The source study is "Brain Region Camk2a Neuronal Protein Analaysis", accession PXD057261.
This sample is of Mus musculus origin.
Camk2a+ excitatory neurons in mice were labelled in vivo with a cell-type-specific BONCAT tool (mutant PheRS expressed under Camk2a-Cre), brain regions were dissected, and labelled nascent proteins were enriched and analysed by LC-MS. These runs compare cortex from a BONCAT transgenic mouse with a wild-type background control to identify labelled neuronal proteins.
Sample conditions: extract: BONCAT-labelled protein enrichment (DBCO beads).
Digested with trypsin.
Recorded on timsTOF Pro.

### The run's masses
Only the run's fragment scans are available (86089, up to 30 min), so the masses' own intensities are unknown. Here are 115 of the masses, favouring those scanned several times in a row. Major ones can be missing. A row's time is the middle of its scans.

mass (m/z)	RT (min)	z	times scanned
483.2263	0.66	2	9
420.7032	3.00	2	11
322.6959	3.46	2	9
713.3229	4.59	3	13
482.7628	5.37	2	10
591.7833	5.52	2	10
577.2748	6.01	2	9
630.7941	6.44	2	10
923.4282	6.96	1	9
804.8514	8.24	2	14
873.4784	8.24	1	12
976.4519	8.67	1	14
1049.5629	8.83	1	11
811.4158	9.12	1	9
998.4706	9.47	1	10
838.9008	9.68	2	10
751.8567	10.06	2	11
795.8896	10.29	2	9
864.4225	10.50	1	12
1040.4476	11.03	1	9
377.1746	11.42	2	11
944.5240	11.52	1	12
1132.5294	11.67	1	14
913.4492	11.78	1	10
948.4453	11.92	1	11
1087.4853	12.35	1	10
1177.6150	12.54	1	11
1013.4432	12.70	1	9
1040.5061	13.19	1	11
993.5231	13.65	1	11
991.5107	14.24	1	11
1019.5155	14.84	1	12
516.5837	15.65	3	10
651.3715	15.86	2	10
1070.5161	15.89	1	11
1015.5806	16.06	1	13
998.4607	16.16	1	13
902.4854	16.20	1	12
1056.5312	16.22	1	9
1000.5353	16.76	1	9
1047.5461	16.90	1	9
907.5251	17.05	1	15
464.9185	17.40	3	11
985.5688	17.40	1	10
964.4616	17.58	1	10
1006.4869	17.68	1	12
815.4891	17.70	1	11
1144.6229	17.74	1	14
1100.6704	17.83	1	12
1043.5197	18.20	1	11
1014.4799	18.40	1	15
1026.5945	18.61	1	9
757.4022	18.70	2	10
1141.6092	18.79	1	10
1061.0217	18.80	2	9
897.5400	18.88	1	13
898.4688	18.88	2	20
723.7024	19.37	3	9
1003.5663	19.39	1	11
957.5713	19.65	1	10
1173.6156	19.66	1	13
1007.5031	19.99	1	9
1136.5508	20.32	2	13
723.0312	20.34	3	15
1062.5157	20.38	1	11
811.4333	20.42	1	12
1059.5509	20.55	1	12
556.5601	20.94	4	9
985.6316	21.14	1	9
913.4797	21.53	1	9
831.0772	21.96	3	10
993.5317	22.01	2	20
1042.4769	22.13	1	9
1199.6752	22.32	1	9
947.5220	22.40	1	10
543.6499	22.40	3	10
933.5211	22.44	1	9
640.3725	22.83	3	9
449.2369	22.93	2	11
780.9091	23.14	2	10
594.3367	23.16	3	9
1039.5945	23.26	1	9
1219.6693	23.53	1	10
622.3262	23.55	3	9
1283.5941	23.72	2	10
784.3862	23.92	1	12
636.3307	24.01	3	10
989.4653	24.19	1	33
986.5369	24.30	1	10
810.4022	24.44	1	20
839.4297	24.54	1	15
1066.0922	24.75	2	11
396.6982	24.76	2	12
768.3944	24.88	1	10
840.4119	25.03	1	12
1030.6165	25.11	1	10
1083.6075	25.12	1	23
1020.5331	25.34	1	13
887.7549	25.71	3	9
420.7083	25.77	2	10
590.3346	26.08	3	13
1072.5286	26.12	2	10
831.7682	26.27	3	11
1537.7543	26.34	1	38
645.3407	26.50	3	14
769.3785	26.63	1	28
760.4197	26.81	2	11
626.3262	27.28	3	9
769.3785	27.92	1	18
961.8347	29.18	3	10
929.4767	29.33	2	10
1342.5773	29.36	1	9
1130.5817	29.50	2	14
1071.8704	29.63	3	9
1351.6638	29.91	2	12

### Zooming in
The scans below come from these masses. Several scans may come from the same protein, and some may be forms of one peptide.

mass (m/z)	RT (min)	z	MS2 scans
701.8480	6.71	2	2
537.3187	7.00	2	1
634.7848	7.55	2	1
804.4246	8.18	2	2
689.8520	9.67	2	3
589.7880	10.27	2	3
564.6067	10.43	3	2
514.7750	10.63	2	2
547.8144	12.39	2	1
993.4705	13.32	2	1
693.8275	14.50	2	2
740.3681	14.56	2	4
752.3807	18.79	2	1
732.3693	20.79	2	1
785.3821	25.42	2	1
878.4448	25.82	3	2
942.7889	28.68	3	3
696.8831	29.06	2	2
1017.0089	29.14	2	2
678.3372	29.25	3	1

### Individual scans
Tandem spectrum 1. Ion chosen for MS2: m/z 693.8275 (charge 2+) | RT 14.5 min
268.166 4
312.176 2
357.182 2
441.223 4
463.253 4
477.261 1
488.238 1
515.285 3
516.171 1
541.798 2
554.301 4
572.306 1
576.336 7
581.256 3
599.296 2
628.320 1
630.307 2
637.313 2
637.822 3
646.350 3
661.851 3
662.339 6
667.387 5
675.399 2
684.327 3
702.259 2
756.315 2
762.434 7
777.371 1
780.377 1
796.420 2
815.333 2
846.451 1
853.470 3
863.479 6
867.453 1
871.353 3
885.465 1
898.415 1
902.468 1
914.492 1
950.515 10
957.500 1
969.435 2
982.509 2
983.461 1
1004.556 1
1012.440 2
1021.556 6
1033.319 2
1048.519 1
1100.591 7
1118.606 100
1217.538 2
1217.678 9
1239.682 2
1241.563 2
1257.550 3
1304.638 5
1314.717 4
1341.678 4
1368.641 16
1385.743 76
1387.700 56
Candidates, best first:
1) EQM[+15.9949]EWLIEHR (prob. 0.90)
Source protein: Cullin-5 (Cul5, Q9D5V5)
Annotation:
y2 312.176
y3 441.223
b4-H2O 516.171
y4 554.301
y5 667.387
b5-H2O 702.259
b6-H2O 815.333
y6 853.470
y7 982.509
Probable co-eluting peptide: APVPASTSVLGTASK, 2+, precursor 693.39. Ions: b3 268.166, y5 463.253, y6 576.336, y7 675.399, y8 762.434, y9 863.479, y10 950.515, y11 1021.556, y12 1118.606, y13 1217.678, y14 1314.717

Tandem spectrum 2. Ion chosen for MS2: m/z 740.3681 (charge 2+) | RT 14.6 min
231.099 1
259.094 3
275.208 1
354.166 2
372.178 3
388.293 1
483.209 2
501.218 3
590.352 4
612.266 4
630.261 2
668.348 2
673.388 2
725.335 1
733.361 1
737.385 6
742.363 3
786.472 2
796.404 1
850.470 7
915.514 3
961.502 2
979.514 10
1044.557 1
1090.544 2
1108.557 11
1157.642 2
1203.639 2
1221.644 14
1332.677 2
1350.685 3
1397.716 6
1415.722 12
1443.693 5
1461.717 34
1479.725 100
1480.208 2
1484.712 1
Candidates, best first:
1) EELEELM[+15.9949]SDIKK (prob. 0.99)
Source protein: Syntaxin-1A (Stx1a, O35526)
Annotation:
a2 231.099
b2 259.094
y2 275.208
b3-H2O 354.166
b3 372.178
y3 388.293
b4-H2O 483.209
b4 501.218
y5 590.352
b5 630.261
y6-CH4SO 673.388
b6-H2O 725.335
y6 737.385
y7-CH4SO 786.472
y7 850.470
y8-CH4SO 915.514
y8-H2O 961.502
y8 979.514
y9-CH4SO 1044.557
y9-H2O 1090.544
y9 1108.557
y10-CH4SO 1157.642
y10-H2O 1203.639
y10 1221.644
y11-H2O 1332.677
y11 1350.685
p 1479.725

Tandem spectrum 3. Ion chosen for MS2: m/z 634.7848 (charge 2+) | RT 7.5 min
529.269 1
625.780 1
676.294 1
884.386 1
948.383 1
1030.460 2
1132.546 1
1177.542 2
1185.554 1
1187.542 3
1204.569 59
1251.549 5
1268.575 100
Candidates, best first:
1) FGVEQDRM[+15.9949]DR (prob. 0.60)
Source protein: Src substrate cortactin (Cttn, Q60598), if the peptide is right
Annotation:
p-H2O 2+ 625.780
b6 676.294
y7-NH3 948.383
b9-CH4SO 1030.460
p 1268.575

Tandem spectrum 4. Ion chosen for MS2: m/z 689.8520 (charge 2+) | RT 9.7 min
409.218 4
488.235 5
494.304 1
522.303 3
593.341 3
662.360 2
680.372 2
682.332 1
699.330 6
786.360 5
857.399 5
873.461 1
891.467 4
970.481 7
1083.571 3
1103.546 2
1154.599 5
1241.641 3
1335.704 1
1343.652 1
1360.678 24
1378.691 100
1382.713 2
Candidates, best first:
1) HSAILASPNPDEK (prob. 0.99)
Source protein: Syntaxin-1A (Stx1a, O35526)
Annotation:
b4 409.218
y4 488.235
b5 522.303
b6 593.341
b7-H2O 662.360
b7 680.372
y6 699.330
y7 786.360
y8 857.399
b9-H2O 873.461
b9 891.467
y9 970.481
y10 1083.571
b11 1103.546
y11 1154.599
y12 1241.641
p 1378.691

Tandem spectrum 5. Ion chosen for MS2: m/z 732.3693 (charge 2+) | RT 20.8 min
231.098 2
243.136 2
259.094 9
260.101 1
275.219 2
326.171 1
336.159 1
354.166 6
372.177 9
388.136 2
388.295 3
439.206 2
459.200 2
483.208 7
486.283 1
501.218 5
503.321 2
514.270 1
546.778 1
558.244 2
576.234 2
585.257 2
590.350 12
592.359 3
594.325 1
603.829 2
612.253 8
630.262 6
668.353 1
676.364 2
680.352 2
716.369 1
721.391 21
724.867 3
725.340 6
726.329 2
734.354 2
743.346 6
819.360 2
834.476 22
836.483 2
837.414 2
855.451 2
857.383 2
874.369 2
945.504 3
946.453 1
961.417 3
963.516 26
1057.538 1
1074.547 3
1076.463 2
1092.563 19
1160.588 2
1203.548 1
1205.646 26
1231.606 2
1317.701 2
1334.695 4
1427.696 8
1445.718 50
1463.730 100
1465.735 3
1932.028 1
Relative to scan 2, this peptide measures about 16.00 Da lighter. The peaks in common include scan 2's b2, b3, b4, b5, y3 and y5. Moved by the same mass: scan 2's y6 to 721.391, y7 to 834.476, y8 to 963.516, y9 to 1092.563, y10 to 1205.646.
Candidates, best first:
1) EELEELMSDIKK (prob. 0.99)
Source protein: Syntaxin-1A (Stx1a, O35526)
Annotation:
a2 231.098
internal EL 243.136
b2 259.094
b3-H2O 354.166
b3 372.177
y3 388.295
b4-H2O 483.208
b4 501.218
y4 503.321
y9 2+ 546.778
y5 590.350
y10-H2O 2+ 594.325
b5-H2O 612.253
b5 630.262
y6 721.391
b6-H2O 725.340
b6 743.346
y7 834.476
y8-H2O 945.504
b8 961.417
y8 963.516
y9-H2O 1074.547
y9 1092.563
y10 1205.646
y11 1334.695
p 1463.730

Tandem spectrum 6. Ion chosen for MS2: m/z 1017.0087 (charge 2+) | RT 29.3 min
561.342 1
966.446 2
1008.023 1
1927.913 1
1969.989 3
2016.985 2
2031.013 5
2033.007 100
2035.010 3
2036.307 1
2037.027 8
Candidates, best first:
1) DKETGM[+15.9949]SSLFVFNPIFGK (prob. 0.60)
Source protein: ER membrane protein complex subunit 1 (Emc1, Q8C7X2), if the peptide is right
Annotation:
y5 561.342
p 2033.007

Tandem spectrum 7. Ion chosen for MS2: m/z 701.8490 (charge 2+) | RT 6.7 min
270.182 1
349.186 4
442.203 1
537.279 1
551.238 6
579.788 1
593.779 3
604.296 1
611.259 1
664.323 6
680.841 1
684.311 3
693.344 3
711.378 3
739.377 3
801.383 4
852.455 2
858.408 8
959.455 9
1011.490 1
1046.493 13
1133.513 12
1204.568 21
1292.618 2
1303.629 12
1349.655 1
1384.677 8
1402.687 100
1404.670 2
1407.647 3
Candidates, best first:
1) VVASSTGHLSDSSR (prob. 0.99)
Source protein: Serine/threonine-protein kinase WNK2 (Wnk2, Q3UH66)
Annotation:
b3 270.182
y3 349.186
y5 551.238
y12-H2O 2+ 593.779
y6 664.323
p-NH3 2+ 693.344
a8 711.378
b8 739.377
y7 801.383
b9 852.455
y8 858.408
y9 959.455
y10 1046.493
y11 1133.513
y12 1204.568
y13 1303.629
p 1402.687

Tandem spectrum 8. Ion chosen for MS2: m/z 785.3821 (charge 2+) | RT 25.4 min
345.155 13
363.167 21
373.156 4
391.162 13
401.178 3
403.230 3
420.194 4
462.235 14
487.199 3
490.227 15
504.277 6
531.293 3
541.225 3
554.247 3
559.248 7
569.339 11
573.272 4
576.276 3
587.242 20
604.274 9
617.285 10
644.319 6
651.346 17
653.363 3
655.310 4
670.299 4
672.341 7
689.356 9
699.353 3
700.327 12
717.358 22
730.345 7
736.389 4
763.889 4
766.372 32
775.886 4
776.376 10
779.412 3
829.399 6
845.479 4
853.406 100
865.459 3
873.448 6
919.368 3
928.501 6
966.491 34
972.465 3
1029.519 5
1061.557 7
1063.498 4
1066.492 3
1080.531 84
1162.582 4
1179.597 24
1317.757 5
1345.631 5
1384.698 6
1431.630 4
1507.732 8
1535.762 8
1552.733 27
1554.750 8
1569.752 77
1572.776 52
Candidates, best first:
1) ADGFVNLSDFTVER (prob. 0.99)
Source protein: Interactor protein for cytohesin exchange factors 1 (Ipcef1, Q5DU31)
Annotation:
a4 363.167
b4-H2O 373.156
b4 391.162
y3 403.230
a5 462.235
b5 490.227
y4 504.277
a6 576.276
b6-NH3 587.242
b6 604.274
y5 651.346
b7-H2O 699.353
b7-NH3 700.327
b7 717.358
y6 766.372
p-H2O 2+ 776.376
y7 853.406
y8 966.491
y9-NH3 1063.498
b10 1066.492
y9 1080.531
y10-NH3 1162.582
y10 1179.597
p 1569.752

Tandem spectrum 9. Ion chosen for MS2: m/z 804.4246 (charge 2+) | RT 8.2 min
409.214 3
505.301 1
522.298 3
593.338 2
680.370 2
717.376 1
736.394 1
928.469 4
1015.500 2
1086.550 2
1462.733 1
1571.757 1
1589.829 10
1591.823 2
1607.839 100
Compared with scan 4, this peptide measures about 229.15 Da heavier. Shared peaks include scan 4's b4, b5, b6 and b7. Shifted by that mass: that scan's y4 to 717.376 (y6 here), y6 to 928.469 (y8 here), y7 to 1015.500 (y9 here), y8 to 1086.550 (y10 here).
Candidates, best first:
1) HSAILASPNPDEKTK (prob. 0.90)
Source protein: Syntaxin-1A (Stx1a, O35526)
Annotation:
b4 409.214
y4 505.301
b5 522.298
b6 593.338
b7 680.370
y6 717.376
y8 928.469
y9 1015.500
y10 1086.550
p 1607.839

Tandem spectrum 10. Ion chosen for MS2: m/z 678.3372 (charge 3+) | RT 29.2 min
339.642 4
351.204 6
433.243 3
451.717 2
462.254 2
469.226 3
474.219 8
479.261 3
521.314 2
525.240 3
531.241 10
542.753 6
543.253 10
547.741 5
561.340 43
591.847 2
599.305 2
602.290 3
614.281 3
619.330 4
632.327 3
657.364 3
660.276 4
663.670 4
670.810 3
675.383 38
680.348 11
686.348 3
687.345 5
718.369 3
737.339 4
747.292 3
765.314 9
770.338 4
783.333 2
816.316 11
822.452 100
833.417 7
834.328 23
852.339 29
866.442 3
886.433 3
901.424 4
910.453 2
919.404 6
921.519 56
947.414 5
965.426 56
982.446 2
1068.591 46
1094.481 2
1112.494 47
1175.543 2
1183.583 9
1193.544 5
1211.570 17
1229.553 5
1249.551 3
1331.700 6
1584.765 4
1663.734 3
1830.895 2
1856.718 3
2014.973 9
Candidates, best first:
1) DKETGM[+15.9949]SSLFVFNPIFGK (prob. 0.99)
Source protein: ER membrane protein complex subunit 1 (Emc1, Q8C7X2)
Annotation:
b6 2+ 339.642
y3 351.204
b4 474.219
b5 531.241
b10-H2O 2+ 547.741
y5 561.340
b6-CH4SO 614.281
b12-H2O 2+ 670.810
y6 675.383
b7-H2O 747.292
b7 765.314
y7 822.452
b8-H2O 834.328
b8 852.339
y16-H2O 2+ 886.433
b9-CH4SO 901.424
y8 921.519
b9-H2O 947.414
b9 965.426
y9 1068.591
b10-H2O 1094.481
b10 1112.494
b11-H2O 1193.544
b11 1211.570

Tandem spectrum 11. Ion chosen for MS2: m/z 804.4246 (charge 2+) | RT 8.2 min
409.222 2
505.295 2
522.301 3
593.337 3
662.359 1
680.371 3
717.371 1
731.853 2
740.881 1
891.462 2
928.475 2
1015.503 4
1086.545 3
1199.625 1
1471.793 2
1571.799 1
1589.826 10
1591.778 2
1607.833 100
The same precursor as scan 9 and at about the same time. The peaks in common include that scan's b5, b6, b7, y4, y6, y8, y9 and y10.
Candidates, best first:
1) HSAILASPNPDEKTK (prob. 0.90)
Source protein: Syntaxin-1A (Stx1a, O35526)
Annotation:
b4 409.222
y4 505.295
b5 522.301
b6 593.337
b7-H2O 662.359
b7 680.371
y6 717.371
b9 891.462
y8 928.475
y9 1015.503
y10 1086.545
y11 1199.625
p 1607.833

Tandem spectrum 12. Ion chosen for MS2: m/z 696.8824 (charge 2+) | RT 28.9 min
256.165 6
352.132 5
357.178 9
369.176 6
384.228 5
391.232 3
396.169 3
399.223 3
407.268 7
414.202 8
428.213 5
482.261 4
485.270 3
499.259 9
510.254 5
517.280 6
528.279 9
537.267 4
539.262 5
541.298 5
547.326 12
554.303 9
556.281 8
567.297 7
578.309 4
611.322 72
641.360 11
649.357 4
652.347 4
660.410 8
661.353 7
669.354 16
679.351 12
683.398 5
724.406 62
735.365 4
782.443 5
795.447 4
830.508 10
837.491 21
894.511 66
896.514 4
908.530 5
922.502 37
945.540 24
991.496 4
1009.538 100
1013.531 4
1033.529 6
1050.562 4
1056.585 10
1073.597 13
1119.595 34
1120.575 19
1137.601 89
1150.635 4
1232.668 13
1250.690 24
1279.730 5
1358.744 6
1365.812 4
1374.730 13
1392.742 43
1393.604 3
Candidates, best first:
1) AAIQDGLLGM[+15.9949]FLK (prob. 0.99)
Source protein: ER membrane protein complex subunit 1 (Emc1, Q8C7X2)
Annotation:
b3 256.165
internal GM[+15.9949]F 352.132
internal IQD 357.178
b4 384.228
internal DGLL 399.223
y3 407.268
internal IQDG 414.202
internal AIQD 428.213
b5 499.259
a6 528.279
y4-NH3 537.267
y5-CH4SO 547.326
y4 554.303
b6 556.281
y5 611.322
a7 641.360
y12-H2O 2+ 652.347
y6-CH4SO 660.410
y12 2+ 661.353
b7 669.354
y6 724.406
b8 782.443
y7 837.491
y8 894.511
b10-CH4SO 922.502
y9-CH4SO 945.540
y9 1009.538
y10-CH4SO 1073.597
y10-H2O 1119.595
y10-NH3 1120.575
y10 1137.601
y11-H2O 1232.668
y11 1250.690

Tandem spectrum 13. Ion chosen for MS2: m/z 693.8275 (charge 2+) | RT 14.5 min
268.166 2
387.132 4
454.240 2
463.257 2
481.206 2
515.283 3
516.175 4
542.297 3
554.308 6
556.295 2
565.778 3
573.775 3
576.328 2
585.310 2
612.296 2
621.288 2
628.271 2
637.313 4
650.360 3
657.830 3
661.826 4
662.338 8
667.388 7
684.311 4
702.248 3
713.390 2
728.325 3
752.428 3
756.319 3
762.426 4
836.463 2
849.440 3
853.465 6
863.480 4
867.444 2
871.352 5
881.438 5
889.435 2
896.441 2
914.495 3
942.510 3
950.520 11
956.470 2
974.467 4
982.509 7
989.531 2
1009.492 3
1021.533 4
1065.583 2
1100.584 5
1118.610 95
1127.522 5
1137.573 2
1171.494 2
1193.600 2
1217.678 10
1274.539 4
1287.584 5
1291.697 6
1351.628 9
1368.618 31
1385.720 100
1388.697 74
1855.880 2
Same precursor as scan 1 and at about the same time. Shared peaks include that scan's y4, y5, y6 and y7.
Candidates, best first:
1) EQM[+15.9949]EWLIEHR (prob. 0.90)
Source protein: Cullin-5 (Cul5, Q9D5V5)
Annotation:
b3-H2O 387.132
b4-H2O 516.175
y4 554.308
y5-NH3 650.360
p-CH4SO 2+ 661.826
y5 667.388
b5-H2O 702.248
y6 853.465
y7 982.509
y9-CH4SO 1193.600
Probable co-eluting peptide: APVPASTSVLGTASK, 2+, precursor 693.39. Ions: b3 268.166, y9 863.480, y10 950.520, y12 1118.610, y13 1217.678

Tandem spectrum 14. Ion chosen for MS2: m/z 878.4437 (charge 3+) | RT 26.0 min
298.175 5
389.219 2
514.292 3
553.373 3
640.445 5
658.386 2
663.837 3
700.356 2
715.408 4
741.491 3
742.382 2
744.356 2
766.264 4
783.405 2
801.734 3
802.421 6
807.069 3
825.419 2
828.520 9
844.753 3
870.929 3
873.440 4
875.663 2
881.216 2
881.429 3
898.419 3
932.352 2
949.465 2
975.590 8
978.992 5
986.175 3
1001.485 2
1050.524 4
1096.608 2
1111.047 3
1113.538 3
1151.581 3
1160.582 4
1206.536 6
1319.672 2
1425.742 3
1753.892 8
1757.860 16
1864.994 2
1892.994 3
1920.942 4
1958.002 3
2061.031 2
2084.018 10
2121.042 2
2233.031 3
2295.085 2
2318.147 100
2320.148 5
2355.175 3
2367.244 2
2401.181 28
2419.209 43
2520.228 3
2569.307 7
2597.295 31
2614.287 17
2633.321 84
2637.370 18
Candidates, best first:
1) LTTPTYGDLNHLVSATM[+15.9949]SGVTT[-18.0106]SLR (prob. 0.30)
2) LTTPTYGDLNHLVSATM[+15.9949]SGVT[-18.0106]TSLR (prob. 0.30)
3) LTTPTYGDLNHLVSATM[+15.9949]SGVTTS[-18.0106]LR (prob. 0.25)
Source protein: Tubulin beta-6 chain (Tubb6, Q922F4)
Annotation (best match):
b3-H2O 298.175
b5 514.292
y6 658.386
b12 2+ 663.837
y7 715.408
b15-H2O 2+ 783.405
y23 3+ 807.069
y9 949.465
y19 2+ 978.992
y10 1050.524
y21 2+ 1111.047
b13 1425.742
y22 2318.147
y23-CH4SO 2355.175
y23-H2O 2401.181
y23 2419.209
y24 2520.228
p 2633.321

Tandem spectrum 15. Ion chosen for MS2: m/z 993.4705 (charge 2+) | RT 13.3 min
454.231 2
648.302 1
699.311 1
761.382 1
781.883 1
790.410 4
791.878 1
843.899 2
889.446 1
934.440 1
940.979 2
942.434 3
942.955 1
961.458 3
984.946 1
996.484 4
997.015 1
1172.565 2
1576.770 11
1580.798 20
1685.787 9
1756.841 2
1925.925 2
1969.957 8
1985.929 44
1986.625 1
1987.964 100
Candidates, best first:
1) TQAPSYLQQNGVQNYM[+15.9949]K (prob. 0.90)
Source protein: Cullin-5 (Cul5, Q9D5V5)
Annotation:
b6 648.302
y5 699.311
b7 761.382
b8 889.446
y16-NH3 2+ 934.440
y16 2+ 942.955
y15 1756.841

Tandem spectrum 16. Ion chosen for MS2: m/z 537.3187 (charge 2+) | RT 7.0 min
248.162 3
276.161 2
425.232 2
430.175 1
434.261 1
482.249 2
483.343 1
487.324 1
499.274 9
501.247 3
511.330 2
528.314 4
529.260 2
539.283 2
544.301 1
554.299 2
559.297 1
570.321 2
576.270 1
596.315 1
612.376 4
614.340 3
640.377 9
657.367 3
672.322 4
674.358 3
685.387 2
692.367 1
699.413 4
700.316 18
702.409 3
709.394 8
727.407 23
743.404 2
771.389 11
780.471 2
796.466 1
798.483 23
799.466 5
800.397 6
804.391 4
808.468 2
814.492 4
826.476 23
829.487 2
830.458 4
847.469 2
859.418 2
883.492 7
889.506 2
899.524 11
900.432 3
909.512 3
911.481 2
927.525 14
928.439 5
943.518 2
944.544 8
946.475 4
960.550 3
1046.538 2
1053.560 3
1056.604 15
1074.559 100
Candidates, best first:
1) LLRQESVTK (prob. 0.99)
Source protein: Cullin-5 (Cul5, Q9D5V5)
Annotation:
y2 248.162
y4 434.261
a4 483.343
b4 511.330
p-H2O 2+ 528.314
b5 640.377
a6 699.413
b6-H2O 709.394
b6 727.407
a7 798.483
b7-H2O 808.468
b7 826.476
y7 847.469
a8 899.524
b8-H2O 909.512
b8 927.525
y8-NH3 943.518
y8 960.550

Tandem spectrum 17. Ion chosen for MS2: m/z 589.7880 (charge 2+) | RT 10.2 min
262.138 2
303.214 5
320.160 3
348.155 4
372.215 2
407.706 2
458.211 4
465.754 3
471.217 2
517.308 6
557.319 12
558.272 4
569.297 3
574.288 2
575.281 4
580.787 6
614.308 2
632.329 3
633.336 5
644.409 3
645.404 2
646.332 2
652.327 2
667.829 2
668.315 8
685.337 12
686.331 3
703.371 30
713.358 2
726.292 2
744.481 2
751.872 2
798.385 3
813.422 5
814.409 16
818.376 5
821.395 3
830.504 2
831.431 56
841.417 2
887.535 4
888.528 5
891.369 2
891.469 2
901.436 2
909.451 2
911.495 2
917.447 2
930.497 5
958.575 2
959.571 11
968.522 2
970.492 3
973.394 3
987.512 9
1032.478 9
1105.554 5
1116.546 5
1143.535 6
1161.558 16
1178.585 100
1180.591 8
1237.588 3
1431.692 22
Candidates, best first:
1) [+27.9949]-YGVQADRVDK (prob. 0.85)
Source protein: Src substrate cortactin (Cttn, Q60598)
Annotation:
y2 262.138
a3 320.160
b3 348.155
y7-NH3 2+ 407.706
y8 2+ 465.754
y4 517.308
p-H2O 2+ 580.787
y5 632.329
y6 703.371
y7-H2O 813.422
y7-NH3 814.409
b7 818.376
y7 831.431
b8 917.447
y8 930.497
y9-NH3 970.492
y9 987.512
b9 1032.478

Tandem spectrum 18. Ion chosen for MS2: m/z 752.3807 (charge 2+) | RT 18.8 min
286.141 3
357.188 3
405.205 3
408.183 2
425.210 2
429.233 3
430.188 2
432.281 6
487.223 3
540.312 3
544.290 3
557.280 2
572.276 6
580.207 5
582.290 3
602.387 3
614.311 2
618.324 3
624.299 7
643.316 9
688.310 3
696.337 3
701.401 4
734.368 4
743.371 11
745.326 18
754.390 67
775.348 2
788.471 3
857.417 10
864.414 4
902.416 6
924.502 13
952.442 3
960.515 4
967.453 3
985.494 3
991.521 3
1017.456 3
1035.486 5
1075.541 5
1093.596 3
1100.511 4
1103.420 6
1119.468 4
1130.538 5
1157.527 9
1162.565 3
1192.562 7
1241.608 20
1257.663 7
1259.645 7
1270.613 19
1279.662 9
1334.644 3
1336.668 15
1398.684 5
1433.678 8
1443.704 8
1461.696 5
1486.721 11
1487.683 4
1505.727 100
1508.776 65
Candidates, best first:
1) AVGNSDGDWAVATLK (prob. 0.90)
Source protein: Protein shisa-9 (Shisa9, Q9CZN4)
Annotation:
y4 432.281
y6 602.387
p-H2O 2+ 743.371
y7 788.471
y9 960.515
y10 1075.541
y11 1162.565

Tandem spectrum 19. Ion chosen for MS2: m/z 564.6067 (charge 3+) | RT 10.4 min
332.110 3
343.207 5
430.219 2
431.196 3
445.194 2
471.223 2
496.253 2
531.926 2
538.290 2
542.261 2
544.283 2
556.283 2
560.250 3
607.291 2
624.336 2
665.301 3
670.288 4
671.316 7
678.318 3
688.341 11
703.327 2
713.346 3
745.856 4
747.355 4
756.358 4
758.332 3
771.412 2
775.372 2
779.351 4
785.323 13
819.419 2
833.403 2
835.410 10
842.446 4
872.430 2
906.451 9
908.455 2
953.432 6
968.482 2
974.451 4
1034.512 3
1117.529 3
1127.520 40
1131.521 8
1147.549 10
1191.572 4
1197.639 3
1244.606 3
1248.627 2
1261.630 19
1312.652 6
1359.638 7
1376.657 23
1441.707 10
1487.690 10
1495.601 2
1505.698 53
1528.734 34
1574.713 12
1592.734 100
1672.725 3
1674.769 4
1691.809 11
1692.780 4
Candidates, best first:
1) VSEDLNQAFKEM[+15.9949]HK (prob. 0.99)
Source protein: Cullin-5 (Cul5, Q9D5V5)
Annotation:
internal SED 332.110
internal SEDL 445.194
y4-CH4SO 496.253
y4 560.250
y5-NH3 671.316
y5 688.341
y6-CH4SO 771.412
y6 835.410
y7-CH4SO 842.446
y7 906.451
y8 1034.512
y9-NH3 1131.521
y10-CH4SO 1197.639
y10-NH3 1244.606
y11-NH3 1359.638
y11 1376.657
y12-CH4SO 1441.707
y12-H2O 1487.690
y12 1505.698
y13-CH4SO 1528.734
y13-H2O 1574.713
y13 1592.734
p 1691.809

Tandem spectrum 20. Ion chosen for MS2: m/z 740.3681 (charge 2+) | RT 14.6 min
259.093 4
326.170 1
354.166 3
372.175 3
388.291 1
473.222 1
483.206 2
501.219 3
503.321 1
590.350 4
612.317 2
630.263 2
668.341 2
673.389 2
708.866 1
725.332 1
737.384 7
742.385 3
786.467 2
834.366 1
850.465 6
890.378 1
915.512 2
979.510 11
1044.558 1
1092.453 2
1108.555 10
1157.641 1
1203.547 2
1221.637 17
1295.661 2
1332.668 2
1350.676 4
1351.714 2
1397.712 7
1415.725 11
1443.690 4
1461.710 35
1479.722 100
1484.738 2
Same precursor as scan 2 and at about the same time. Recurring here: that scan's y3, y5, y6, y7, y8, y9, y10 and y11.
Candidates, best first:
1) EELEELM[+15.9949]SDIKK (prob. 0.99)
Source protein: Syntaxin-1A (Stx1a, O35526)
Annotation:
b2 259.093
b3-H2O 354.166
b3 372.175
y3 388.291
a4 473.222
b4-H2O 483.206
b4 501.219
y4 503.321
y5 590.350
b5 630.263
y6-CH4SO 673.389
b6-H2O 725.332
y6 737.384
y7-CH4SO 786.467
y7 850.465
b7 890.378
y8-CH4SO 915.512
y8 979.510
y9-CH4SO 1044.558
y9 1108.555
y10-CH4SO 1157.641
y10 1221.637
y11-H2O 1332.668
y11 1350.676
p 1479.722

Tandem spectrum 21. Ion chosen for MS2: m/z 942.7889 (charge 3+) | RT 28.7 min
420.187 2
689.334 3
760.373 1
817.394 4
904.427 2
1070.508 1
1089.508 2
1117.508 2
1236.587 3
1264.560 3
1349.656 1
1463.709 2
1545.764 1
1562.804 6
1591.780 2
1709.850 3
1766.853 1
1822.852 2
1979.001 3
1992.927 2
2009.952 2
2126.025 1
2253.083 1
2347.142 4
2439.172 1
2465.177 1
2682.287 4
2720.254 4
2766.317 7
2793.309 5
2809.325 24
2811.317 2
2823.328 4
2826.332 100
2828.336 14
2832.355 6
Candidates, best first:
1) SGPFGQLFRPDNFIFGQTGAGNNWAK (prob. 0.90)
Source protein: Tubulin beta-6 chain (Tubb6, Q922F4)
Annotation:
y6 689.334
y7 760.373
y8 817.394
y19 2+ 1070.508
b21-NH3 2+ 1089.508
b13 1463.709
b18-NH3 1992.927
b18 2009.952
y20 2253.083
y24 2682.287

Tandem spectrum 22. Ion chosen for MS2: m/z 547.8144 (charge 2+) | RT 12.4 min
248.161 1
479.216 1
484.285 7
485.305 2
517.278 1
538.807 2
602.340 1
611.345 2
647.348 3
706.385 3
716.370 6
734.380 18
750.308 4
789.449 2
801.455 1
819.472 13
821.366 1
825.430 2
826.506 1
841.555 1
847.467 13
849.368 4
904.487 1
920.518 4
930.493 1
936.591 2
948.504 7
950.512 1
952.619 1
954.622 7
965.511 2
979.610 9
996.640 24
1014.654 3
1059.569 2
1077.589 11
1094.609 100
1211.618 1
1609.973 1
Candidates, best first:
1) IRVDYSITK (prob. 0.99)
Source protein: Transformer-2 protein homolog alpha (Tra2a, Q6PFR5)
Annotation:
y2 248.161
b4 484.285
p-H2O 2+ 538.807
y5 611.345
b5 647.348
a6 706.385
b6-H2O 716.370
b6 734.380
a7 819.472
y7 825.430
b7 847.467
a8 920.518
b8-H2O 930.493
b8 948.504
p 1094.609

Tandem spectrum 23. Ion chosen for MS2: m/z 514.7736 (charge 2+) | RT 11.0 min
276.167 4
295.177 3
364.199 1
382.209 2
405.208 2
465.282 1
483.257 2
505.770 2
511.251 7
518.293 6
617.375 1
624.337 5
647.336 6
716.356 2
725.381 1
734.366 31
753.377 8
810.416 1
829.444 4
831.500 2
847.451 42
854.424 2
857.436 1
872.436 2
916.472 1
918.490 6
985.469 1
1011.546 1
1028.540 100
Candidates, best first: unidentified

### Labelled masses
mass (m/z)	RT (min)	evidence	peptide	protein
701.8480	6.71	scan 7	VVASSTGHLSDSSR	Wnk2
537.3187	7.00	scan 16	LLRQESVTK	Cul5
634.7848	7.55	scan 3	FGVEQDRM[+15.9949]DR (uncertain)	Cttn, if the peptide is right
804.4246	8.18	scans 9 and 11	HSAILASPNPDEKTK	Stx1a
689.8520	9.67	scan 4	HSAILASPNPDEK	Stx1a
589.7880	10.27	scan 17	[+27.9949]-YGVQADRVDK	Cttn
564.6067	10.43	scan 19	VSEDLNQAFKEM[+15.9949]HK	Cul5
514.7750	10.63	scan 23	unknown	-
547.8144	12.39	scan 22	IRVDYSITK	Tra2a
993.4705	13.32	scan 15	TQAPSYLQQNGVQNYM[+15.9949]K	Cul5
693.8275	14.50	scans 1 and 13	EQM[+15.9949]EWLIEHR	Cul5
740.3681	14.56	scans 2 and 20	EELEELM[+15.9949]SDIKK	Stx1a
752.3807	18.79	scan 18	AVGNSDGDWAVATLK	Shisa9
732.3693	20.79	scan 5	EELEELMSDIKK	Stx1a
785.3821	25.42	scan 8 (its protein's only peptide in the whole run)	ADGFVNLSDFTVER	Ipcef1 (rests on one peptide)
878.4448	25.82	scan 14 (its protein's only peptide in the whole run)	LTTPTYGDLNHLVSATM[+15.9949]SGVTT[-18.0106]SLR (site uncertain)	Tubb6 (rests on one peptide)
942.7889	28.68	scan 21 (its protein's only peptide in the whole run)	SGPFGQLFRPDNFIFGQTGAGNNWAK	Tubb6 (rests on one peptide)
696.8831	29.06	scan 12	AAIQDGLLGM[+15.9949]FLK	Emc1
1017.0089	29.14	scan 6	DKETGM[+15.9949]SSLFVFNPIFGK (uncertain)	Emc1, if the peptide is right
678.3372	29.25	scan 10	DKETGM[+15.9949]SSLFVFNPIFGK	Emc1

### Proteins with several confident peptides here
- Scans 1, 13, 15, 16 and 19: 4 peptides of Cullin-5 (Cul5, Q9D5V5). These scans cover residues 29-37, 216-232, 502-515 and 755-764 of its 780 residues.
- Scans 2, 4, 5, 9, 11 and 20: 3 peptides of Syntaxin-1A (Stx1a, O35526). These scans cover residues 58-84 of its 288 residues.
- Scans 10 and 12: 2 peptides of ER membrane protein complex subunit 1 (Emc1, Q8C7X2). These scans cover residues 478-490 and 597-614 of its 997 residues. Scan 6 may belong here too.
- Scans 14 and 21: 2 peptides of Tubulin beta-6 chain (Tubb6, Q922F4). These scans cover residues 78-103 and 217-241 of its 447 residues.